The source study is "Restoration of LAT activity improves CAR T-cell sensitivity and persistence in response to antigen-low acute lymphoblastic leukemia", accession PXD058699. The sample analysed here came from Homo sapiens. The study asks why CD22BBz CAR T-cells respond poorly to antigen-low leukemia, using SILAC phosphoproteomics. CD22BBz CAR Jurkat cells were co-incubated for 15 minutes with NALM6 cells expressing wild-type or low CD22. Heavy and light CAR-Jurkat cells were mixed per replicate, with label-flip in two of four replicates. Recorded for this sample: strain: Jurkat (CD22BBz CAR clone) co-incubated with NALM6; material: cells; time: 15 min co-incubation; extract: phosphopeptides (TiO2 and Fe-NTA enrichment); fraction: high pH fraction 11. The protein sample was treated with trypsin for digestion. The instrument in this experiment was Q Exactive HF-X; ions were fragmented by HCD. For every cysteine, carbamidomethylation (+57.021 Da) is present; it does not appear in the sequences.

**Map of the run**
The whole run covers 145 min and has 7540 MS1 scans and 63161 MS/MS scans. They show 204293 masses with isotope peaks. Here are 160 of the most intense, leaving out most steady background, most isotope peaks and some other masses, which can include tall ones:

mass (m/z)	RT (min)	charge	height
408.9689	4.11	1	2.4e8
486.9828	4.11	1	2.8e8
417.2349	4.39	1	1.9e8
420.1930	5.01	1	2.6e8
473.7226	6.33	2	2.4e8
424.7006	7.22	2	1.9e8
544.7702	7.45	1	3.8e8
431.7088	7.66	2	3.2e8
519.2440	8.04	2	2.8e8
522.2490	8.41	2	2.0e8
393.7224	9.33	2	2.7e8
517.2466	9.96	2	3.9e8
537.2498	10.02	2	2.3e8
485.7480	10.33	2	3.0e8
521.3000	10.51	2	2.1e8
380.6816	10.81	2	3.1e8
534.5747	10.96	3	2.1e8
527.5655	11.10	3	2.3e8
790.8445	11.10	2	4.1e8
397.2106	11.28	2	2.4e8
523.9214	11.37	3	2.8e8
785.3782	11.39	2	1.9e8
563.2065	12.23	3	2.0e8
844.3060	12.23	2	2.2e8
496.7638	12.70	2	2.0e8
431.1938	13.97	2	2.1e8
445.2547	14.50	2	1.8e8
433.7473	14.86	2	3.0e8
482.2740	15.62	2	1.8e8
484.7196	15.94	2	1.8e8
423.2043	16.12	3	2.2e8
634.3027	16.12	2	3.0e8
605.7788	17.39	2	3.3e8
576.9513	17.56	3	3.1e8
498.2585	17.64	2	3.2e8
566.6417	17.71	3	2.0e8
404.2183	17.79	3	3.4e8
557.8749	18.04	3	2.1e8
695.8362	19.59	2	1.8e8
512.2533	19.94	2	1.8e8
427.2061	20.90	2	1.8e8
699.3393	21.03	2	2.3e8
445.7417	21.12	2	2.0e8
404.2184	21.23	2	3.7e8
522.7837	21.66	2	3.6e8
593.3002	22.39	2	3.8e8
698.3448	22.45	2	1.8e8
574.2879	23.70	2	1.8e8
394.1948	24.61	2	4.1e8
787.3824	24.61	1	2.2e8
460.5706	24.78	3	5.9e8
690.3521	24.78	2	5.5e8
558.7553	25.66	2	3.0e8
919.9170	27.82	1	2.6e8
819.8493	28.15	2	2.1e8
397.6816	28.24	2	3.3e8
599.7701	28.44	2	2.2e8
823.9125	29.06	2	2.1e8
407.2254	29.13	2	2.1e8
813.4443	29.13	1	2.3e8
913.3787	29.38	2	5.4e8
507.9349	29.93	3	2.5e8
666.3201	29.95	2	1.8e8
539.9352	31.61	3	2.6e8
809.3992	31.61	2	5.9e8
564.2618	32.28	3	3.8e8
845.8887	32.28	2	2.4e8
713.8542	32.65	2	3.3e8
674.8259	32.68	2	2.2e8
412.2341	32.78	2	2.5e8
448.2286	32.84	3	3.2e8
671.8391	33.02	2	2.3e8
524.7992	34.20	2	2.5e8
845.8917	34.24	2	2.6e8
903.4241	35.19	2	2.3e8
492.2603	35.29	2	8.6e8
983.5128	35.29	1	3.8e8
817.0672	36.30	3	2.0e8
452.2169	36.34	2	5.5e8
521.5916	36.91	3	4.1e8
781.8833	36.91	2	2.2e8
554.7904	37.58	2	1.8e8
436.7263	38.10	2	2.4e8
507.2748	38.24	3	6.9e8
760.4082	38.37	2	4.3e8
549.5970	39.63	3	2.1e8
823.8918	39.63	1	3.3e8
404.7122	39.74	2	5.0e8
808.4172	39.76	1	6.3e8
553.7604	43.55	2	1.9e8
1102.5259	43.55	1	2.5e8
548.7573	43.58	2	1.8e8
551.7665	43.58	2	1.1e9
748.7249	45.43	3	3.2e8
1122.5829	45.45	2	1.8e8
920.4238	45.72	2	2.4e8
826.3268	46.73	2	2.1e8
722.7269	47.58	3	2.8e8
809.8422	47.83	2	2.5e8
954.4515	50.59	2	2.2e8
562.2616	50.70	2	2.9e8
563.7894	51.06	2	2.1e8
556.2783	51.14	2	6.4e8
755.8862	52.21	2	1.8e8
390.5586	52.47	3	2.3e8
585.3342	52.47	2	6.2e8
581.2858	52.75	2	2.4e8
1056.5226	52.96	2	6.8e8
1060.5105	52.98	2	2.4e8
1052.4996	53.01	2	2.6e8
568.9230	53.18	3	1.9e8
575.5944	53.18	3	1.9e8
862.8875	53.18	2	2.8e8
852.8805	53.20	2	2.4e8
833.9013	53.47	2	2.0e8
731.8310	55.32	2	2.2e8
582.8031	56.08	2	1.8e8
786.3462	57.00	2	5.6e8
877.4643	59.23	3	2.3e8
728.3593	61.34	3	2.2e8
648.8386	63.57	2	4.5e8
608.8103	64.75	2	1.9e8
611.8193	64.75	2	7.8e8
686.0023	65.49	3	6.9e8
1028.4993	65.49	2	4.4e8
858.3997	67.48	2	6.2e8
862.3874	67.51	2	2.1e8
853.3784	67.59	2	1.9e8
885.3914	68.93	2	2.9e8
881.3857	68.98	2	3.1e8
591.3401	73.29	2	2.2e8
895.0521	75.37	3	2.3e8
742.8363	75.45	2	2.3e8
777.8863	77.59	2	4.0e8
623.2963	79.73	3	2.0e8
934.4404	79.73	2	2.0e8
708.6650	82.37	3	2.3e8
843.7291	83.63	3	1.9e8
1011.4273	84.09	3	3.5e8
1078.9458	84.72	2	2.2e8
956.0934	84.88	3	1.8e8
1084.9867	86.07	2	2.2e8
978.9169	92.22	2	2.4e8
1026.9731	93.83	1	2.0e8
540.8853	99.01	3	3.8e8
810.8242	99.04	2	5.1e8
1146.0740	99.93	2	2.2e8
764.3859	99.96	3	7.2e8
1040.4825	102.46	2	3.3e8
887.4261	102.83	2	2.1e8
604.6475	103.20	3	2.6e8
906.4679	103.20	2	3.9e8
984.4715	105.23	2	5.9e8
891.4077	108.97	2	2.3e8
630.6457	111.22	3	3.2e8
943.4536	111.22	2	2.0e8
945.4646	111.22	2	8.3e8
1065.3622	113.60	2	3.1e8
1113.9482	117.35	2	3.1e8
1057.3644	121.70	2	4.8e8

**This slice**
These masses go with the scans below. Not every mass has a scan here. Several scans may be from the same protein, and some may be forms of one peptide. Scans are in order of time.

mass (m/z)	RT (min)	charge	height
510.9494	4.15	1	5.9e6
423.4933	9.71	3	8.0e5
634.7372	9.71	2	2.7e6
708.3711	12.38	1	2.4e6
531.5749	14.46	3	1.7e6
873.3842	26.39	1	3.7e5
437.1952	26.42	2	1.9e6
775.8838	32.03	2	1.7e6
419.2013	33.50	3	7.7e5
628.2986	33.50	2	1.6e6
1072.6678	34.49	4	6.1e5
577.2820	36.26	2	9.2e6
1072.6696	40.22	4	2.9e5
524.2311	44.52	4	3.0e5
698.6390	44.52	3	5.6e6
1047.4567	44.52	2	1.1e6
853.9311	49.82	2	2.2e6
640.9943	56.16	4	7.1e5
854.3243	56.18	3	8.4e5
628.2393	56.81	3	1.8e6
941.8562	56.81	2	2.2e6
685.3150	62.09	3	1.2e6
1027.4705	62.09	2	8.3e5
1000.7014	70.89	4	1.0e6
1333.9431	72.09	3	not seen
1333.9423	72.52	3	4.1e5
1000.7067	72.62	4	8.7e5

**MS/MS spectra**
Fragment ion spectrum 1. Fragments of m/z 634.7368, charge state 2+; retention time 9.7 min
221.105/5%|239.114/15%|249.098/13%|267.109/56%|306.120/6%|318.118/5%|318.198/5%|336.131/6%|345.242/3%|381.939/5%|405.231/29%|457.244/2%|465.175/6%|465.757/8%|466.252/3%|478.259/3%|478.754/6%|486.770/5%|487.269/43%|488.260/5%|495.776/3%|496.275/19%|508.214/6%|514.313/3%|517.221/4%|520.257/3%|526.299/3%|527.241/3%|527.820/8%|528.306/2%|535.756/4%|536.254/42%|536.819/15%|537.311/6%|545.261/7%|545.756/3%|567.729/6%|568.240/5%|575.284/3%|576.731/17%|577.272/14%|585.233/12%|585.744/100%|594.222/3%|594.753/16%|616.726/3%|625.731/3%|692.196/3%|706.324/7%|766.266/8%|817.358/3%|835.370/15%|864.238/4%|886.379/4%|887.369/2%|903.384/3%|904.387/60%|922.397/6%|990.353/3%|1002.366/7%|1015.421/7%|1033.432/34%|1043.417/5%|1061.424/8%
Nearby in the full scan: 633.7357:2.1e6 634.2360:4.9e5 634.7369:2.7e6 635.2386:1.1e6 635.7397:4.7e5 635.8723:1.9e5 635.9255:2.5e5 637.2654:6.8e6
Candidate peptides:
  HES(ph)EEGDSHR(+6) - 99%
Assignments: 585.744 prec-H3PO4++, 904.387 y8-H3PO4, 267.109 b2, 1033.432 y9-H3PO4, 405.231 y3, 239.114 a2, 835.370 y7, 249.098 b2-H2O, 766.266 b7-H3PO4, 706.324 y6, 1002.366 y8, 465.175 b4-H3PO4, 336.131 b3-H3PO4, 318.198 y2, 864.238 b7, 517.221 y9-H3PO4++, 990.353 b9-H3PO4, 520.257 y4, 594.222 b5-H3PO4, 625.731 prec-H2O++, 817.358 y7-H2O, 692.196 b5

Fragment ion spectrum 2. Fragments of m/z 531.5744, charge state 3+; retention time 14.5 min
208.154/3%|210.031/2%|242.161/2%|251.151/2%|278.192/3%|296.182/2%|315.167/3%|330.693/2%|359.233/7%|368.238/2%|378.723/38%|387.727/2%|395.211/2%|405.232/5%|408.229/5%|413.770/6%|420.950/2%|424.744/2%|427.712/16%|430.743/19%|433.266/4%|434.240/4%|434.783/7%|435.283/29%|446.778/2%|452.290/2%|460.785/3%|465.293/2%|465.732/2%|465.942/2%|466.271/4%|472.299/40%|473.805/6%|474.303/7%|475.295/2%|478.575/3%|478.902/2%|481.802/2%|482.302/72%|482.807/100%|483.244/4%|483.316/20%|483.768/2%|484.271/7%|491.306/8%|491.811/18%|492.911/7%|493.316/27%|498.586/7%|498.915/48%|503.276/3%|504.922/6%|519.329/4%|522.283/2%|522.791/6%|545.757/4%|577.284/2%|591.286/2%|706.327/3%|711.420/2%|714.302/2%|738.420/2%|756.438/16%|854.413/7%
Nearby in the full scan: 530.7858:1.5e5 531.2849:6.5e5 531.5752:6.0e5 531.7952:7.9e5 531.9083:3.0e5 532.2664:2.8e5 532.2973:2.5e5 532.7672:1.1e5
Candidate peptides:
  R(+6)R(+6)HES(ph)EEGDSHR(+6) - 65%
Assignments: 498.915 prec-H3PO4+++, 405.232 y3, 545.757 b9-H3PO4++, 706.327 y6, 577.284 y5, 330.693 b5-H3PO4++, 296.182 b4++, 395.211 b6-H3PO4++

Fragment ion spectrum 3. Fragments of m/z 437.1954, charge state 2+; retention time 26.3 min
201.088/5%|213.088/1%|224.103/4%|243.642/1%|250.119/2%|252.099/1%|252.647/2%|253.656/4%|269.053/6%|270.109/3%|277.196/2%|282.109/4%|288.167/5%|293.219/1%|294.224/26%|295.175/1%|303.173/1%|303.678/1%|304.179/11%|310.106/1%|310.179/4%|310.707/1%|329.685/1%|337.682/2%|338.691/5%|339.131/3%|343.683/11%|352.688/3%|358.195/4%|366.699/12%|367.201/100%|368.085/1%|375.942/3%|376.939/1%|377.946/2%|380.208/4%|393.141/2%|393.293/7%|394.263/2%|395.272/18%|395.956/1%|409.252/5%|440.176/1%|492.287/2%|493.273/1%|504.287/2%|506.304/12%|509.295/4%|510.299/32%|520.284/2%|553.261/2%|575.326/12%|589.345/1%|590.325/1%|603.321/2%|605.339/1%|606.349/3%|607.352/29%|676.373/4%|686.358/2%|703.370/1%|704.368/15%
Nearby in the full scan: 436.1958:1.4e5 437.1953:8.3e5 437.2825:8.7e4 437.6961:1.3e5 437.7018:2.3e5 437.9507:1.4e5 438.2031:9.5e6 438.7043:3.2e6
Candidate peptides:
  AES(ph)PDLR(+6) - 99%
Assignments: 294.224 y2, 704.368 y6-H3PO4, 506.304 y4, 575.326 y5-H3PO4, 288.167 y5-H3PO4++, 201.088 b2, 409.252 y3, 253.656 y4++, 270.109 b3-H3PO4, 352.688 y6-H3PO4++, 277.196 y2-NH3, 368.085 b3

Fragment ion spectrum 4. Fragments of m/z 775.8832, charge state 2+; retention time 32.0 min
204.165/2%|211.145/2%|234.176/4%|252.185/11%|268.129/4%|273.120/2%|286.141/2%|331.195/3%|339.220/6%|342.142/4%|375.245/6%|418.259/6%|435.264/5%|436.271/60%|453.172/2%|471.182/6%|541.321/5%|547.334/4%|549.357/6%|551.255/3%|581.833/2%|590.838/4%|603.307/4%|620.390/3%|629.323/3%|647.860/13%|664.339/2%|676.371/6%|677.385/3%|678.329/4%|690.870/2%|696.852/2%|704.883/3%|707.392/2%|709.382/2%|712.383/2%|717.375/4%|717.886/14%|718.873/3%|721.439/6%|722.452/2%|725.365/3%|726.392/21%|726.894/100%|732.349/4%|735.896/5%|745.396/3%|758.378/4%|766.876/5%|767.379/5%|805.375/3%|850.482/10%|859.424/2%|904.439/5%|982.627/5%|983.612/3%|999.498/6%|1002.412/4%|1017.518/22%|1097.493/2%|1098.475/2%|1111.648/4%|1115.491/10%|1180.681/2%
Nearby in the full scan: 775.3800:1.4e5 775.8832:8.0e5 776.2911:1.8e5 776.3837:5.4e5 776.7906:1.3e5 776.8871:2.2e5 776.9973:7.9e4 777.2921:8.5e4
Candidate peptides:
  TGNS(ph)EK(+4)ETALPSTK(+4) - 99%
Assignments: 726.894 prec-H3PO4++, 436.271 y4, 1017.518 b10-H3PO4, 647.860 y12-H3PO4++, 252.185 y2, 850.482 y8, 1115.491 b10, 418.259 y4-H2O, 721.439 y7, 339.220 y3, 676.371 y13-H3PO4++, 549.357 y5, 471.182 b5-H3PO4, 767.379 prec-NH3++, 766.876 prec-H2O++, 904.439 b9-H3PO4, 590.838 y11-H3PO4++, 1111.648 y10, 268.129 int. PST-H2O, 1002.412 b9, 603.307 b6-H3PO4, 342.142 b4-H3PO4, 234.176 y2-H2O, 732.349 b7-H3PO4, 620.390 y6, 725.365 y13++, 1097.493 b10-H2O, 211.145 int. LP, 1180.681 y11-H3PO4, 273.120 b3, 1098.475 b10-NH3, 696.852 y12++, 286.141 int. PST

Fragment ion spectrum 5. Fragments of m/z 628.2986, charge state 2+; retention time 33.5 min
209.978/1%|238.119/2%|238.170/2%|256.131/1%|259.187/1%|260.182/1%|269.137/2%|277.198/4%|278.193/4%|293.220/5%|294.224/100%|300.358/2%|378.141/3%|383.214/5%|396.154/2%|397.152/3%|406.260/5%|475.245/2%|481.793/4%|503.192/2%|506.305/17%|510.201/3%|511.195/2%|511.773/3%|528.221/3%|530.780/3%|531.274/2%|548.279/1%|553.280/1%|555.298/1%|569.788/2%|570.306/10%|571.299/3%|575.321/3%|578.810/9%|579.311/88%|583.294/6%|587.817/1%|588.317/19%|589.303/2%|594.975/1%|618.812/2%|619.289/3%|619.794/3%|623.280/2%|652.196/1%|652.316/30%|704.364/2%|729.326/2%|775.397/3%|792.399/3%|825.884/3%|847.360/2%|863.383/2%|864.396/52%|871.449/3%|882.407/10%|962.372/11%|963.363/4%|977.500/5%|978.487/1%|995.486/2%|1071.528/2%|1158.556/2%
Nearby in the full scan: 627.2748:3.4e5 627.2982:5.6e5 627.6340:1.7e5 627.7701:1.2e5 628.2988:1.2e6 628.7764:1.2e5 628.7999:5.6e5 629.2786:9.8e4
Compared with scan 3, this peptide measures about 382.21 Da heavier. The peaks in common include that scan's y2 and y4. Shifted by that mass: that scan's b2 to 583.294 (b5 here).
Candidate peptides:
  YGR(+6)AES(ph)PDLR(+6) - 99%
Assignments: 294.224 y2, 579.311 prec-H3PO4++, 864.396 b8-H3PO4, 652.316 b6-H3PO4, 506.305 y4, 962.372 b8, 583.294 b5, 383.214 b3, 277.198 y2-NH3, 619.794 prec-H2O++ isotope, 619.289 prec-H2O++, 575.321 y5-H3PO4, 704.364 y6-H3PO4, 555.298 a5

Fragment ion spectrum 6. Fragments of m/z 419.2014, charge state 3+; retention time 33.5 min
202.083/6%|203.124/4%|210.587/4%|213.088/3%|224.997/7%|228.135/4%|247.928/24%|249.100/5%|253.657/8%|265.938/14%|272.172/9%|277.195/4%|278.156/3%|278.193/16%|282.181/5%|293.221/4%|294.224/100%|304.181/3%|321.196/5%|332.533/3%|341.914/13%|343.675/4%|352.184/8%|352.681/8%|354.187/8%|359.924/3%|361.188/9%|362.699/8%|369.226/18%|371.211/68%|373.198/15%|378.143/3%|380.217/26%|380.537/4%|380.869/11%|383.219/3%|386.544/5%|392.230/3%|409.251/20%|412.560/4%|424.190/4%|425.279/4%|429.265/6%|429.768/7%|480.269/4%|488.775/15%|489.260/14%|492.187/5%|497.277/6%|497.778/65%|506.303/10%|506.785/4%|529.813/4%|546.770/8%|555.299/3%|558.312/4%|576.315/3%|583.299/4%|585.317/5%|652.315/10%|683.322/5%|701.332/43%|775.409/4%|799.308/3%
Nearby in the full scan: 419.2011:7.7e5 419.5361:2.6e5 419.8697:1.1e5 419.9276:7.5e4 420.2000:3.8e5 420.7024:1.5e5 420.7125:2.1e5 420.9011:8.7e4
The same neutral mass as scan 5, in a different charge state and at about the same time. The peaks in common include that scan's b3, b5, y2 and y4.
Candidate peptides:
  YGR(+6)AES(ph)PDLR(+6) - 99%
Assignments: 294.224 y2, 497.778 y9-H3PO4++, 409.251 y3, 506.303 y4, 652.315 b6-H3PO4, 352.681 y6-H3PO4++, 546.770 y9++, 253.657 y4++, 386.544 prec-H3PO4+++, 583.299 b5, 277.195 y2-NH3, 775.409 y7-H3PO4, 555.299 a5, 383.219 b3, 392.230 y3-NH3

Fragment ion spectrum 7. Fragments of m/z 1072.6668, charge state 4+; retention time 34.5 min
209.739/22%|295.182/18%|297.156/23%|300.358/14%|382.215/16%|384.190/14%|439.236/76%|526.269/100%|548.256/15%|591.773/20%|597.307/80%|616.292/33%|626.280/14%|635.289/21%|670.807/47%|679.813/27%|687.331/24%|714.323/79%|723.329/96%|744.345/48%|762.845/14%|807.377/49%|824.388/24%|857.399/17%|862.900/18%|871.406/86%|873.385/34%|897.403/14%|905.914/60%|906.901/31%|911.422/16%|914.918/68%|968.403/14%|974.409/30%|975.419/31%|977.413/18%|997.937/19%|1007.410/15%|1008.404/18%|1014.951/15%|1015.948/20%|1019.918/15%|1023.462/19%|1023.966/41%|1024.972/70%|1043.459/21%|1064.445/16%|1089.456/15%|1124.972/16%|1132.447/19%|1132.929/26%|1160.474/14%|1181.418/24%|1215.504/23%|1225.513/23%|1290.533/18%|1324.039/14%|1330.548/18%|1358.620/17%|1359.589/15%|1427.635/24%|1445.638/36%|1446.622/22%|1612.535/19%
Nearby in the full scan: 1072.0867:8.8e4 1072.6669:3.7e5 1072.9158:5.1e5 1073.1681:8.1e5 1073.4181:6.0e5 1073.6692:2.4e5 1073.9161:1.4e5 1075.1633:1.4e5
Candidate peptides:
  R(+6)HNSDAHSTTSSASPAQSPCYSNQS(ph)DDGS(ph)DTEM(ox)ASGSNR(+6) - 50%
  R(+6)HNSDAHSTTSSASPAQSPCYS(ph)NQSDDGS(ph)DTEM(ox)ASGSNR(+6) - 25%
  R(+6)HNSDAHSTTSSASPAQSPCY(ph)SNQSDDGS(ph)DTEM(ox)ASGSNR(+6) - 5%
The peaks do not settle the modification site.
Assignments under the best match: 526.269 y5, 723.329 b14++, 871.406 b17++, 597.307 y6, 714.323 b14-H2O++, 439.236 y4, 914.918 b18++, 905.914 b18-H2O++, 807.377 b16++, 744.345 y7, 670.807 b13-H2O++, 1445.638 b14, 873.385 y8, 616.292 b5, 679.813 b13++, 1427.635 b14-H2O, 687.331 b6, 824.388 b7, 1181.418 y21-H3PO4++, 297.156 int. PAQ, 1215.504 y12-H3PO4, 635.289 b12-H2O++, 1043.459 b20++, 591.773 b11-H2O++, 1330.548 y13-H3PO4, 862.900 b17-NH3++, 295.182 y2, 1358.620 b13, 911.422 b8, 382.215 y3, 548.256 b10-H2O++, 1089.456 y10, 762.845 b15-H2O++, 384.190 int. SPAQ

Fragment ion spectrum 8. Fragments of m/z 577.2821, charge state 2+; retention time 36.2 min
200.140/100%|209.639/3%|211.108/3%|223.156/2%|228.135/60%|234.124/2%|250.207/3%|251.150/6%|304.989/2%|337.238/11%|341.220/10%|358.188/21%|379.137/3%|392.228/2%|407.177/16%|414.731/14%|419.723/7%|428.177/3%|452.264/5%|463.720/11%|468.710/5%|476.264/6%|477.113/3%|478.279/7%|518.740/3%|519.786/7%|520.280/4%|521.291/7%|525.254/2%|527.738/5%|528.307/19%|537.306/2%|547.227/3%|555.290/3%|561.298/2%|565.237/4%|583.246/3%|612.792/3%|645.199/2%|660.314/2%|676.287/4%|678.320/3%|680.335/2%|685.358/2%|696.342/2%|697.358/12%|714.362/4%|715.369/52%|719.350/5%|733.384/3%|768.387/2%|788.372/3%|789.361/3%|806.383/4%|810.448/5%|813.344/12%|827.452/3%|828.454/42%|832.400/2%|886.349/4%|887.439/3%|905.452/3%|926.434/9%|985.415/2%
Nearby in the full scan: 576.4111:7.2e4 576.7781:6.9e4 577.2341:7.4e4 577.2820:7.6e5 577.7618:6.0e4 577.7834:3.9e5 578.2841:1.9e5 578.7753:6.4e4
Candidate peptides:
  NIIHGS(ph)DSVK(+4) - 99%
Assignments: 200.140 a2, 228.135 b2, 715.369 y7-H3PO4, 828.454 y8-H3PO4, 358.188 y7-H3PO4++, 407.177 y7++, 414.731 y8-H3PO4++, 813.344 y7, 337.238 y3, 463.720 y8++, 341.220 b3, 926.434 y8, 478.279 b4, 521.291 y5-H3PO4, 251.150 int. IH, 719.350 b7-H3PO4, 452.264 y4, 806.383 b8-H3PO4, 886.349 b8-H2O, 676.287 y6, 250.207 y2, 211.108 b2-NH3, 477.113 int. HGS(ph)D, 905.452 b9-H3PO4, 985.415 b9-H2O, 223.156 int. IH-CO

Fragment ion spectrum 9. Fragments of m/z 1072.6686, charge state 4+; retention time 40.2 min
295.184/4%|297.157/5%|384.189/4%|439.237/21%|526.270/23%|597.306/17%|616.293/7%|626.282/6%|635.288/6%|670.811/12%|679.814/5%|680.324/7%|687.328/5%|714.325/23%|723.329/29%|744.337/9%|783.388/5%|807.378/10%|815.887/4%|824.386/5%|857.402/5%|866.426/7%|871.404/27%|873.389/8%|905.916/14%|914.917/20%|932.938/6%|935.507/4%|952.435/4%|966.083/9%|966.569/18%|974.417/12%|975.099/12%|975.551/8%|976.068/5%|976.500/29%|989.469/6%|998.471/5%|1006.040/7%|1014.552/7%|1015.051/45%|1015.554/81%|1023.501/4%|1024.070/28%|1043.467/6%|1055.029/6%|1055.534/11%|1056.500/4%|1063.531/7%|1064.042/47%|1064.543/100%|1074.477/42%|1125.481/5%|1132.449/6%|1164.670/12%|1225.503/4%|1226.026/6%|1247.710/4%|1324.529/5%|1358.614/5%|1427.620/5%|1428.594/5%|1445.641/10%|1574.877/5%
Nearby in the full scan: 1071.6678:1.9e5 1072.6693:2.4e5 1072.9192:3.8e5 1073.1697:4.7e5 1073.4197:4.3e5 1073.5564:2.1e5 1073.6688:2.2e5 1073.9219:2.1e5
Candidate peptides:
  R(+6)HNSDAHSTTSSASPAQSPCYSNQS(ph)DDGS(ph)DTEM(ox)ASGSNR(+6) - 15%
  R(+6)HNSDAHSTTSSASPAQS(ph)PCYSNQSDDGS(ph)DTEM(ox)ASGSNR(+6) - 15%
  R(+6)HNSDAHSTTSSASPAQSPCYS(ph)NQSDDGS(ph)DTEM(ox)ASGSNR(+6) - 15%
  R(+6)HNSDAHSTTSSASPAQS(ph)PCYSNQS(ph)DDGSDTEM(ox)ASGSNR(+6) - 10%
The peaks do not settle the modification site.
Assignments under the best match: 723.329 b14++, 871.404 b17++, 526.270 y5, 714.325 b14-H2O++, 439.237 y4, 914.917 b18++, 597.306 y6, 905.916 b18-H2O++, 974.417 y9, 670.811 b13-H2O++, 807.378 b16++, 1445.641 b14, 744.337 y7, 873.389 y8, 616.293 b5, 635.288 b12-H2O++, 1043.467 b20++, 679.814 b13++, 297.157 int. PAQ, 1358.614 b13, 824.386 b7, 687.328 b6, 1427.620 b14-H2O, 295.184 y2, 384.189 int. SPAQ

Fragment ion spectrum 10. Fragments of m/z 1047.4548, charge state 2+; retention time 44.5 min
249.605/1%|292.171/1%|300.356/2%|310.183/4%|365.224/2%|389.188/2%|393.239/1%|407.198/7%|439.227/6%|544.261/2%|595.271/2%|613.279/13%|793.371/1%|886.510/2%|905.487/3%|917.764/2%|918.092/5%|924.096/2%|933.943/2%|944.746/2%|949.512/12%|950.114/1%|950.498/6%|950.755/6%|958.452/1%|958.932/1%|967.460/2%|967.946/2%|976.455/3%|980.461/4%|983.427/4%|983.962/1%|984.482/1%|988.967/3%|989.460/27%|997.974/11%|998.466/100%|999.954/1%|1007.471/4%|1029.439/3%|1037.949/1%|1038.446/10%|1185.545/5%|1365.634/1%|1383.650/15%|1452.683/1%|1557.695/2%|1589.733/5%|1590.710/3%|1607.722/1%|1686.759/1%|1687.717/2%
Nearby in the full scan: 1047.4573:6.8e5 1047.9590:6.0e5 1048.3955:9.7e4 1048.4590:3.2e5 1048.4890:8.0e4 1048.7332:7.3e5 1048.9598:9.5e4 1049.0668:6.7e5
Candidate peptides:
  ER(+6)DHS(ph)PTPSVFNSDEER(+6) - 99%
Assignments: 998.466 prec-H3PO4++, 1383.650 y12, 613.279 b5-H3PO4, 1038.446 prec-H2O++, 407.198 b3, 439.227 y3, 1589.733 y14-H3PO4, 1185.545 y10, 310.183 y2, 1687.717 y14, 1557.695 b14-H3PO4, 544.261 b4, 389.188 b3-H2O, 933.943 y16-H3PO4++, 1365.634 y12-H2O, 1686.759 b15-H3PO4, 1452.683 y13-H3PO4, 292.171 b2

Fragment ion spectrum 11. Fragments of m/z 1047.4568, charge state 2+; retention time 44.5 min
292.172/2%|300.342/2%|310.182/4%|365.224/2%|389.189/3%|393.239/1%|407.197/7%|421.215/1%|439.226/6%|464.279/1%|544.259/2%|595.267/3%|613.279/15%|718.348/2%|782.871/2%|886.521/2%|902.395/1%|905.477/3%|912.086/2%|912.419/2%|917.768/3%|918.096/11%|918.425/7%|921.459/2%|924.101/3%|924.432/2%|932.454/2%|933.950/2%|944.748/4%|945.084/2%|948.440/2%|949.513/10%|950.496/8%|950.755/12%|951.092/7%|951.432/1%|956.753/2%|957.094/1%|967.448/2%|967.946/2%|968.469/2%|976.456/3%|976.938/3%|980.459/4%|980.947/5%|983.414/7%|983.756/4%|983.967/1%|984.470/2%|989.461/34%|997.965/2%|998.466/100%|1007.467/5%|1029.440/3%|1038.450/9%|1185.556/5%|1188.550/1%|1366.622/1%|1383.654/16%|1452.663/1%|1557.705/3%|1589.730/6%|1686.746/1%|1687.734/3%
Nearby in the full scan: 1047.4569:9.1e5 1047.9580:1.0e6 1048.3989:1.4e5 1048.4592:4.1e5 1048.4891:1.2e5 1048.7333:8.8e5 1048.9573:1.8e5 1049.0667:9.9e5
Same precursor as scan 10 and at about the same time. Shared peaks include scan 10's b2, b3, b4, y2, y3, y10, y12 and y14.
Candidate peptides:
  ER(+6)DHS(ph)PTPSVFNSDEER(+6) - 99%
Assignments: 998.466 prec-H3PO4++, 1383.654 y12, 613.279 b5-H3PO4, 1038.450 prec-H2O++, 407.197 b3, 439.226 y3, 1589.730 y14-H3PO4, 1185.556 y10, 310.182 y2, 1687.734 y14, 1557.705 b14-H3PO4, 389.189 b3-H2O, 933.950 y16-H3PO4++, 544.259 b4, 292.172 b2, 1452.663 y13-H3PO4, 1366.622 y12-NH3, 1686.746 b15-H3PO4, 421.215 y3-H2O, 902.395 y7

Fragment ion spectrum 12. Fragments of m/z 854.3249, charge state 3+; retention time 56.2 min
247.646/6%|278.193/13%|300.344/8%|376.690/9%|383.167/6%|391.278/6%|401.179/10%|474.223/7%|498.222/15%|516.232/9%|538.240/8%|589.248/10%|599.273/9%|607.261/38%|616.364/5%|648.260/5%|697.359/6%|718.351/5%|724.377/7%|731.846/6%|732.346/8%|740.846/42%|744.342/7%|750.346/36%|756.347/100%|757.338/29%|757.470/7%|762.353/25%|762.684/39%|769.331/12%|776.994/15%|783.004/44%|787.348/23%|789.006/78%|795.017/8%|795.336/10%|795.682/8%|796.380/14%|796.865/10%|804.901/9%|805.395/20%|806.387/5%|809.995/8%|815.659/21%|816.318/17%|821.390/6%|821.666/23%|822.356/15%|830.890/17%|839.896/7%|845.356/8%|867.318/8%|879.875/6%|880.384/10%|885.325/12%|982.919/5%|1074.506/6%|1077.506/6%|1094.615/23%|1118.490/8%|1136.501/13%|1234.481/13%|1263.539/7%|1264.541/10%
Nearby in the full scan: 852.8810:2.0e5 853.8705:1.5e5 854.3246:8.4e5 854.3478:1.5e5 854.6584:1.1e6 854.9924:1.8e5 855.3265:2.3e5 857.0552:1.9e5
Candidate peptides:
  ERDHS(ph)PT(ph)PSVFNS(ph)DEERYR - 85%
Assignments: 740.846 y12-H3PO4++, 607.261 b5-H3PO4, 821.666 prec-H3PO4+++, 885.325 b7-H3PO4, 401.179 b3, 880.384 y14-H3PO4++ isotope, 599.273 y9-H3PO4++, 376.690 y5++, 538.240 b4, 247.646 y3++, 879.875 y14-H3PO4++, 383.167 b3-H2O, 648.260 y9++

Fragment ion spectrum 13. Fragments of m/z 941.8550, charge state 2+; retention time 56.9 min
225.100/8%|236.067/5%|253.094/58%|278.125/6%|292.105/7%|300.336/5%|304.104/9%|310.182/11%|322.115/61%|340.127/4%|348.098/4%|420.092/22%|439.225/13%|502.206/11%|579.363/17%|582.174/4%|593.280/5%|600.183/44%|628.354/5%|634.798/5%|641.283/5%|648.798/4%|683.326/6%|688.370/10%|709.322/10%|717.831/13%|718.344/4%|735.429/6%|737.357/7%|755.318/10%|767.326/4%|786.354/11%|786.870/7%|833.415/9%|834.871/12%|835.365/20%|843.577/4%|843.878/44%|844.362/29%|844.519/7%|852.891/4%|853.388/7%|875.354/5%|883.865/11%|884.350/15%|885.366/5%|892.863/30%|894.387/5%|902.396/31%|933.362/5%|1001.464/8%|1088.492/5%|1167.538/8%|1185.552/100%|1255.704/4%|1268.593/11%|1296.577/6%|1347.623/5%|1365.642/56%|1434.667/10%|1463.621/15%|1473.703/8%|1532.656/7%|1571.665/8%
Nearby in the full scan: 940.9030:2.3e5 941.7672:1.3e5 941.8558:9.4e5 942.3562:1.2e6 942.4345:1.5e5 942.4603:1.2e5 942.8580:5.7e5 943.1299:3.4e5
Compared with scan 10, this peptide measures about 211.20 Da lighter. The peaks in common include that scan's y2, y3 and y10.
Candidate peptides:
  DHS(ph)PT(ph)PSVFNSDEER(+6) - 99%
Assignments: 1185.552 y10, 322.115 b3-H3PO4, 253.094 b2, 1365.642 y12-H3PO4, 600.183 b5-H3PO4, 902.396 y7, 892.863 prec-H3PO4++, 420.092 b3, 835.365 y14-H3PO4++, 884.350 y14++, 1463.621 y12, 439.225 y3, 1268.593 y11-H3PO4, 310.182 y2, 755.318 y6, 1167.538 y10-H2O, 1001.464 y8, 225.100 a2, 1532.656 y13-H3PO4, 683.326 y12-H3PO4++, 634.798 y11-H3PO4++, 641.283 y5, 593.280 y10++, 885.366 y7-NH3, 1088.492 y9

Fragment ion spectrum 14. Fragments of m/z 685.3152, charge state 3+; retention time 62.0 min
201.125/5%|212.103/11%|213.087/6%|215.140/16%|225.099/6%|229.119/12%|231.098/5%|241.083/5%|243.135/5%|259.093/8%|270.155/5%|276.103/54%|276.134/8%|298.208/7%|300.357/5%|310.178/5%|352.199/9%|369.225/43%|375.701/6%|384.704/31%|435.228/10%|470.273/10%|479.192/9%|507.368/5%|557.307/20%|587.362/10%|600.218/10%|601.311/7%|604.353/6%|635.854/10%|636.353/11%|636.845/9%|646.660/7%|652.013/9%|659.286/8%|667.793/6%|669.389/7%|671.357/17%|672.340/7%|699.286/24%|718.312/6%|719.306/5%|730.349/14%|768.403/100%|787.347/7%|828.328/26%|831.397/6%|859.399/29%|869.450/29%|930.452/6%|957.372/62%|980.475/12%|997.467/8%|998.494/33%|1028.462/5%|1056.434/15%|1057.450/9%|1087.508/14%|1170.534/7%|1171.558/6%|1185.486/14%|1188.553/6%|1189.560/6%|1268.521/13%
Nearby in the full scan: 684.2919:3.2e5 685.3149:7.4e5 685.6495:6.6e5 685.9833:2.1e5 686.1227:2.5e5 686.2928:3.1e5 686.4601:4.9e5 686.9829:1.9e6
Candidate peptides:
  RS(ph)FEVEEVETPNSTPPR - 99%
Assignments: 768.403 y7, 957.372 b7, 369.225 y3, 998.494 y9, 384.704 y7++, 859.399 b7-H3PO4, 869.450 y8, 828.328 b6, 699.286 b5, 557.307 y5, 1056.434 b8, 1185.486 b9, 1087.508 b9-H3PO4, 730.349 b6-H3PO4, 1268.521 b10-H2O, 980.475 y9-H2O, 229.119 int. EV, 212.103 int. PN, 470.273 y4, 435.228 y8++, 600.218 b4, 352.199 y3-NH3, 479.192 b7++, 259.093 int. EE, 601.311 b5-H3PO4, 1189.560 b10-H3PO4 isotope, 375.701 y7-H2O++, 1188.553 b10-H3PO4, 213.087 int. ET-H2O, 241.083 int. EE-H2O, 201.125 int. EV-CO, 231.098 int. ET

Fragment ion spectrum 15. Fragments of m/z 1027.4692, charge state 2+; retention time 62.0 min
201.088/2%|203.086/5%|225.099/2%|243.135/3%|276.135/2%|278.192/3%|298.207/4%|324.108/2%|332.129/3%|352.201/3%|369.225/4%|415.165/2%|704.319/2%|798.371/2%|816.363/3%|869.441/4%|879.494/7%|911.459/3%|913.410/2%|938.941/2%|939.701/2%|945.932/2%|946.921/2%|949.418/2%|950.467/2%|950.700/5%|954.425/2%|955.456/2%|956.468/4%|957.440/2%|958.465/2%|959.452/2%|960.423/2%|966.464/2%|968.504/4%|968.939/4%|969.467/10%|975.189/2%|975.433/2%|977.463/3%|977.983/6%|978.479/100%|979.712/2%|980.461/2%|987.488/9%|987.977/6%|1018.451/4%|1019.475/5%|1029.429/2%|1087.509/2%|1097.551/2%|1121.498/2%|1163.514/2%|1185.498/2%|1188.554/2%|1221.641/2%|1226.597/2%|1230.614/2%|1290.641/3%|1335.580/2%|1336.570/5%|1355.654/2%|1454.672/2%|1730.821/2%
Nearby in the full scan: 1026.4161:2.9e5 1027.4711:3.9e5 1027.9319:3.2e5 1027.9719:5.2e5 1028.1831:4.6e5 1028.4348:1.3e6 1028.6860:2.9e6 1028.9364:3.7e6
Same neutral mass as scan 14, in a different charge state and at about the same time. Recurring here: that scan's b9, y3 and y8.
Candidate peptides:
  RS(ph)FEVEEVETPNSTPPR - 99%
Assignments: 978.479 prec-H3PO4++, 369.225 y3, 1018.451 prec-H2O++, 869.441 y8, 352.201 y3-NH3, 1185.498 b9, 1087.509 b9-H3PO4, 1355.654 y12, 980.461 y9-H2O, 1730.821 y15, 949.418 y16++, 1226.597 y11, 1188.554 b10-H3PO4, 1097.551 y10, 958.465 b8-H3PO4, 324.108 b2

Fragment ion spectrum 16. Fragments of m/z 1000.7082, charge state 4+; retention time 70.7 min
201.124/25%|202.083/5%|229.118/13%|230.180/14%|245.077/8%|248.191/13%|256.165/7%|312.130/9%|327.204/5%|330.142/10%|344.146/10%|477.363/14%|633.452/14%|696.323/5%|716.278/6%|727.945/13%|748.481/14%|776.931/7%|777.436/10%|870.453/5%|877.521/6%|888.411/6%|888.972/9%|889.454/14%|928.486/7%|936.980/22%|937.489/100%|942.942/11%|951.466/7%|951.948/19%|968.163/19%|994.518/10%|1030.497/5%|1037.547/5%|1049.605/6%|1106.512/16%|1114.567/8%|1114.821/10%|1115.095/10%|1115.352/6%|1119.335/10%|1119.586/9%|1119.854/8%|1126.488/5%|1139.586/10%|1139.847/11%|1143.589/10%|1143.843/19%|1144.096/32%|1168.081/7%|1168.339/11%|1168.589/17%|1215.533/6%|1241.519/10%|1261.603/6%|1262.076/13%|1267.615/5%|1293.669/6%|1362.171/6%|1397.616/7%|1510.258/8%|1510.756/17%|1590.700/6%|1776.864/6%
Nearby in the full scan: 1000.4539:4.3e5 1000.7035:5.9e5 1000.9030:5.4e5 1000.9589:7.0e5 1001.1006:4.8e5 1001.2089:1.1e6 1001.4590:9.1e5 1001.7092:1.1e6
Candidate peptides:
  DLDENEVER(+6)PEEENAS(ph)ANPPSGIEDETAENGVPK(+4)PK(+4) - 70%
  DLDENEVER(+6)PEEENASANPPS(ph)GIEDETAENGVPK(+4)PK(+4) - 10%
  DLDENEVER(+6)PEEENASANPPSGIEDET(ph)AENGVPK(+4)PK(+4) - 10%
The peaks do not settle the modification site.
Assignments under the best match: 201.124 a2, 936.980 y18++, 1106.512 b9, 230.180 y2-H2O, 477.363 y4, 633.452 y6, 229.118 b2, 248.191 y2, 344.146 b3, 928.486 y18-NH3++, 716.278 b6, 1261.603 y24-NH3++, 1590.700 b13

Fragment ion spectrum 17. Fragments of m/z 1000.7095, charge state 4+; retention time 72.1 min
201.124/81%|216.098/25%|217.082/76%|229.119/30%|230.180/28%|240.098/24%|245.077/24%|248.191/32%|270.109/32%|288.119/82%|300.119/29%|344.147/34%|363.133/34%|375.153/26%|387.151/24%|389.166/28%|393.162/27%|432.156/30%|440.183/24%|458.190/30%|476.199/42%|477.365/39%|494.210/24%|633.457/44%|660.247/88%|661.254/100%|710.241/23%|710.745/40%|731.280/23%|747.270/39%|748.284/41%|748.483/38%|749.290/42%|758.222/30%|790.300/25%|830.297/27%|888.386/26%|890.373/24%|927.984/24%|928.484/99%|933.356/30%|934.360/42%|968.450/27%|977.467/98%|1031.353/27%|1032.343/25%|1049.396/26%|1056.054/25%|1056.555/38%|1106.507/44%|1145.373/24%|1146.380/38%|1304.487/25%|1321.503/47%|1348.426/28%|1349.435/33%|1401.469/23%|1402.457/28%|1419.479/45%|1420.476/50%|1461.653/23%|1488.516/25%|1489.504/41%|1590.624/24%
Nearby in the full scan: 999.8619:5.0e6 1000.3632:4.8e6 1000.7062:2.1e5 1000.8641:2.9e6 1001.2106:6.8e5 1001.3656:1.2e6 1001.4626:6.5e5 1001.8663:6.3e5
Candidate peptides:
  DLDENEVER(+6)PEEENASANPPS(ph)GIEDETAENGVPK(+4)PK(+4) - 55%
  DLDENEVER(+6)PEEENASANPPSGIEDET(ph)AENGVPK(+4)PK(+4) - 20%
  DLDENEVER(+6)PEEENAS(ph)ANPPSGIEDETAENGVPK(+4)PK(+4) - 15%
The peaks do not settle the modification site.
Assignments under the best match: 201.124 a2, 633.457 y6, 1106.507 b9, 477.365 y4, 344.147 b3, 248.191 y2, 229.119 b2, 230.180 y2-H2O, 888.386 b15++, 927.984 y18-H3PO4++, 1461.653 b12

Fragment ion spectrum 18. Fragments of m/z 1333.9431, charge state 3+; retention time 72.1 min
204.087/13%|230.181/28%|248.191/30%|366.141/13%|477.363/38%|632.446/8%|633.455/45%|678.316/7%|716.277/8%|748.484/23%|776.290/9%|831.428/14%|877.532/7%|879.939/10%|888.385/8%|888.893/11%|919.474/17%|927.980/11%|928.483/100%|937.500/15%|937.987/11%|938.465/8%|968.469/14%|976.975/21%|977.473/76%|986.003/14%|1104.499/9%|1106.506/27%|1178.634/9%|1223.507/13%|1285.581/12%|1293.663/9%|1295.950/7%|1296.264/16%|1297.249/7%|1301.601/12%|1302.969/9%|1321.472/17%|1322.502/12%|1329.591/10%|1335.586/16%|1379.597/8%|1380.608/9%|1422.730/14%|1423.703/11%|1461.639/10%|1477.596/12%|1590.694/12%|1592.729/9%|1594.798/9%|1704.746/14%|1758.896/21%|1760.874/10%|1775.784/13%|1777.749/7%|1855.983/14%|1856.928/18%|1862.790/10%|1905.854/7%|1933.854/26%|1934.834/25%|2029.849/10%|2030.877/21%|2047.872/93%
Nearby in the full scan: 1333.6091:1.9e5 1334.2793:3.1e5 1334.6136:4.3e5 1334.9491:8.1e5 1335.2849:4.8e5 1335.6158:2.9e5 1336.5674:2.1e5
Candidate peptides:
  DLDENEVER(+6)PEEENASANPPSGIEDET(ph)AENGVPK(+4)PK(+4) - 50%
  DLDENEVER(+6)PEEENASANPPS(ph)GIEDETAENGVPK(+4)PK(+4) - 40%
The peaks do not settle the modification site.
Assignments under the best match: 2047.872 b18, 633.455 y6, 477.363 y4, 248.191 y2, 230.181 y2-H2O, 1106.506 b9, 1933.854 b17, 976.975 y18++, 2030.877 b18-NH3, 968.469 y18-NH3++, 1704.746 b14, 1775.784 b15, 1590.694 b13, 927.980 y18-H3PO4++, 888.893 b15++ isotope, 1461.639 b12, 879.939 y16++, 1862.790 b16, 2029.849 b18-H2O, 1104.499 y21-NH3++, 888.385 b15++, 716.277 b6, 678.316 y12-NH3++, 1905.854 a17

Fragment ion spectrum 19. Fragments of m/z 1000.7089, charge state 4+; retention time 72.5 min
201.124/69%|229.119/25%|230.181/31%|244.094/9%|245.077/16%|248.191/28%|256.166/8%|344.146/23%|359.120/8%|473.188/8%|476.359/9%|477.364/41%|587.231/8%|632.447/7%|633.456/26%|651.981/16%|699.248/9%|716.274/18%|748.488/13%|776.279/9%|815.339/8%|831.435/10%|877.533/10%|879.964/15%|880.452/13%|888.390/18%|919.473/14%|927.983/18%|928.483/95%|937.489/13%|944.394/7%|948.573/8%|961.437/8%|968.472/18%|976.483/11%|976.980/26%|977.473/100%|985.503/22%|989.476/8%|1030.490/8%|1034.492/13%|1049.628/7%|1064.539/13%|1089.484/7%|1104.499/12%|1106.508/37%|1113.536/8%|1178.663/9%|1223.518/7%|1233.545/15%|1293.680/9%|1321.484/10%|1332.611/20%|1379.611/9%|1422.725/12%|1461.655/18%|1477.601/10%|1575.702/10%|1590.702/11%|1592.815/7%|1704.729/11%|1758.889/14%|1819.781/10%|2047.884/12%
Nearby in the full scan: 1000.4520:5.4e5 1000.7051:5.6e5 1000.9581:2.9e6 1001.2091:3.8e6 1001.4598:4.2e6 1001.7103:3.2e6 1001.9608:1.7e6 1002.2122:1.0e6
Candidate peptides:
  DLDENEVER(+6)PEEENASANPPSGIEDET(ph)AENGVPK(+4)PK(+4) - 45%
  DLDENEVER(+6)PEEENASANPPS(ph)GIEDETAENGVPK(+4)PK(+4) - 40%
The peaks do not settle the modification site.
Assignments under the best match: 201.124 a2, 477.364 y4, 1106.508 b9, 230.181 y2-H2O, 248.191 y2, 633.456 y6, 976.980 y18++, 229.119 b2, 344.146 b3, 1332.611 b11, 927.983 y18-H3PO4++, 716.274 b6, 1461.655 b12, 888.390 b15++, 968.472 y18-NH3++, 245.077 int. DE, 2047.884 b18, 1590.702 b13, 1704.729 b14, 699.248 b6-NH3, 244.094 int. EN, 473.188 b4, 587.231 b5, 815.339 b7, 359.120 int. DEN, 944.394 b8, 1089.484 b9-NH3

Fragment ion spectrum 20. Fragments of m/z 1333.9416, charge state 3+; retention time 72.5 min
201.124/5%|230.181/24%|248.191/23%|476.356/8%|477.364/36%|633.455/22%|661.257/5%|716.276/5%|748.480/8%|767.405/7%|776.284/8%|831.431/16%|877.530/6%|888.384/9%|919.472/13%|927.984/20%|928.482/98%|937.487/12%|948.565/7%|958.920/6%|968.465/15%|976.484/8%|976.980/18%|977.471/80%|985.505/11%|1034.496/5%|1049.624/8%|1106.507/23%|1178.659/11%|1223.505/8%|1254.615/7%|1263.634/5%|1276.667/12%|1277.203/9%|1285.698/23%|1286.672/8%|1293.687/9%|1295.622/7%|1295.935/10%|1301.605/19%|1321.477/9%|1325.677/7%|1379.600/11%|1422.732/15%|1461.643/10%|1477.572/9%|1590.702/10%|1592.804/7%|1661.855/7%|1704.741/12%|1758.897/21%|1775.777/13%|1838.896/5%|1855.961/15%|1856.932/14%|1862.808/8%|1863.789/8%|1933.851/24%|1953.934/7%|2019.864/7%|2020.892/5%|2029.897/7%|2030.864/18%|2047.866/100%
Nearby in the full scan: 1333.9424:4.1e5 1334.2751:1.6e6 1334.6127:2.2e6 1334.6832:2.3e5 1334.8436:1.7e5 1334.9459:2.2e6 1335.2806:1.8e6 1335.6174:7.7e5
Candidate peptides:
  DLDENEVER(+6)PEEENASANPPSGIEDET(ph)AENGVPK(+4)PK(+4) - 50%
  DLDENEVER(+6)PEEENASANPPS(ph)GIEDETAENGVPK(+4)PK(+4) - 40%
The peaks do not settle the modification site.
Assignments under the best match: 2047.866 b18, 477.364 y4, 1933.851 b17, 230.181 y2-H2O, 1106.507 b9, 248.191 y2, 633.455 y6, 927.984 y18-H3PO4++, 976.980 y18++, 2030.864 b18-NH3, 968.465 y18-NH3++, 1775.777 b15, 1704.741 b14, 1461.643 b12, 1590.702 b13, 888.384 b15++, 1862.808 b16, 2029.897 b18-H2O, 958.920 b17-NH3++, 1838.896 y17-NH3, 716.276 b6, 201.124 a2

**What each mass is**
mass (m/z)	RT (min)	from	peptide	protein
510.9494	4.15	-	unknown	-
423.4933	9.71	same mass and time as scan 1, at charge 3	HES(ph)EEGDSHR(+6)	FIP1L1
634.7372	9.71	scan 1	HES(ph)EEGDSHR(+6)	FIP1L1
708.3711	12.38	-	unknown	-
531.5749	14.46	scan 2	R(+6)R(+6)HES(ph)EEGDSHR(+6) (uncertain)	FIP1L1, if the peptide is right
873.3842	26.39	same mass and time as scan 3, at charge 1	AES(ph)PDLR(+6)	FIP1L1
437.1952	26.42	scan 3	AES(ph)PDLR(+6)	FIP1L1
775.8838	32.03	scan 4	TGNS(ph)EK(+4)ETALPSTK(+4)	FIP1L1
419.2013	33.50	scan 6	YGR(+6)AES(ph)PDLR(+6)	FIP1L1
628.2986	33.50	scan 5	YGR(+6)AES(ph)PDLR(+6)	FIP1L1
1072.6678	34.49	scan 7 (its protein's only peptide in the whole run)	R(+6)HNSDAHSTTSSASPAQSPCYSNQS(ph)DDGS(ph)DTEM(ox)ASGSNR(+6) (only a guess)	SINHCAF, if the peptide is right (rests on one peptide)
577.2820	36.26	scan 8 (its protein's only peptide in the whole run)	NIIHGS(ph)DSVK(+4)	NME2P1 (or a close relative) (rests on one peptide)
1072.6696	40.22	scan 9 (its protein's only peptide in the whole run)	R(+6)HNSDAHSTTSSASPAQSPCYSNQS(ph)DDGS(ph)DTEM(ox)ASGSNR(+6) (only a guess)	SINHCAF, if the peptide is right (rests on one peptide)
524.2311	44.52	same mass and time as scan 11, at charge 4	ER(+6)DHS(ph)PTPSVFNSDEER(+6)	FIP1L1
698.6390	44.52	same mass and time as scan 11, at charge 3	ER(+6)DHS(ph)PTPSVFNSDEER(+6)	FIP1L1
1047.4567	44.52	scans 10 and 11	ER(+6)DHS(ph)PTPSVFNSDEER(+6)	FIP1L1
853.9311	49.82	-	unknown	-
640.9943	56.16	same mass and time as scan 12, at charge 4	ERDHS(ph)PT(ph)PSVFNS(ph)DEERYR	FIP1L1
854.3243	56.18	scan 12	ERDHS(ph)PT(ph)PSVFNS(ph)DEERYR	FIP1L1
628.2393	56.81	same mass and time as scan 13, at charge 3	DHS(ph)PT(ph)PSVFNSDEER(+6)	FIP1L1
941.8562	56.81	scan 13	DHS(ph)PT(ph)PSVFNSDEER(+6)	FIP1L1
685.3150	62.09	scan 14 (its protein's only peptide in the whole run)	RS(ph)FEVEEVETPNSTPPR	SEPTIN9 (rests on one peptide)
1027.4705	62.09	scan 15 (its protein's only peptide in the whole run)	RS(ph)FEVEEVETPNSTPPR	SEPTIN9 (rests on one peptide)
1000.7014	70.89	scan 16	DLDENEVER(+6)PEEENAS(ph)ANPPSGIEDETAENGVPK(+4)PK(+4) (site uncertain)	FIP1L1
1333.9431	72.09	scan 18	DLDENEVER(+6)PEEENASANPPSGIEDET(ph)AENGVPK(+4)PK(+4) (site uncertain)	FIP1L1
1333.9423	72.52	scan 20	DLDENEVER(+6)PEEENASANPPSGIEDET(ph)AENGVPK(+4)PK(+4) (site uncertain)	FIP1L1
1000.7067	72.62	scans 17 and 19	DLDENEVER(+6)PEEENASANPPS(ph)GIEDETAENGVPK(+4)PK(+4) (site uncertain)	FIP1L1

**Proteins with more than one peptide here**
- Scans 1, 3, 4, 5, 6, 10, 11, 12, 13, 16, 17, 18, 19 and 20: 8 peptides of Pre-mRNA 3'-end-processing factor FIP1 (FIP1L1, Q6UN15). These scans cover residues 42-77, 241-254, 299-308, 488-506 and 552-561 of its 594 residues. Scan 2 may belong here too.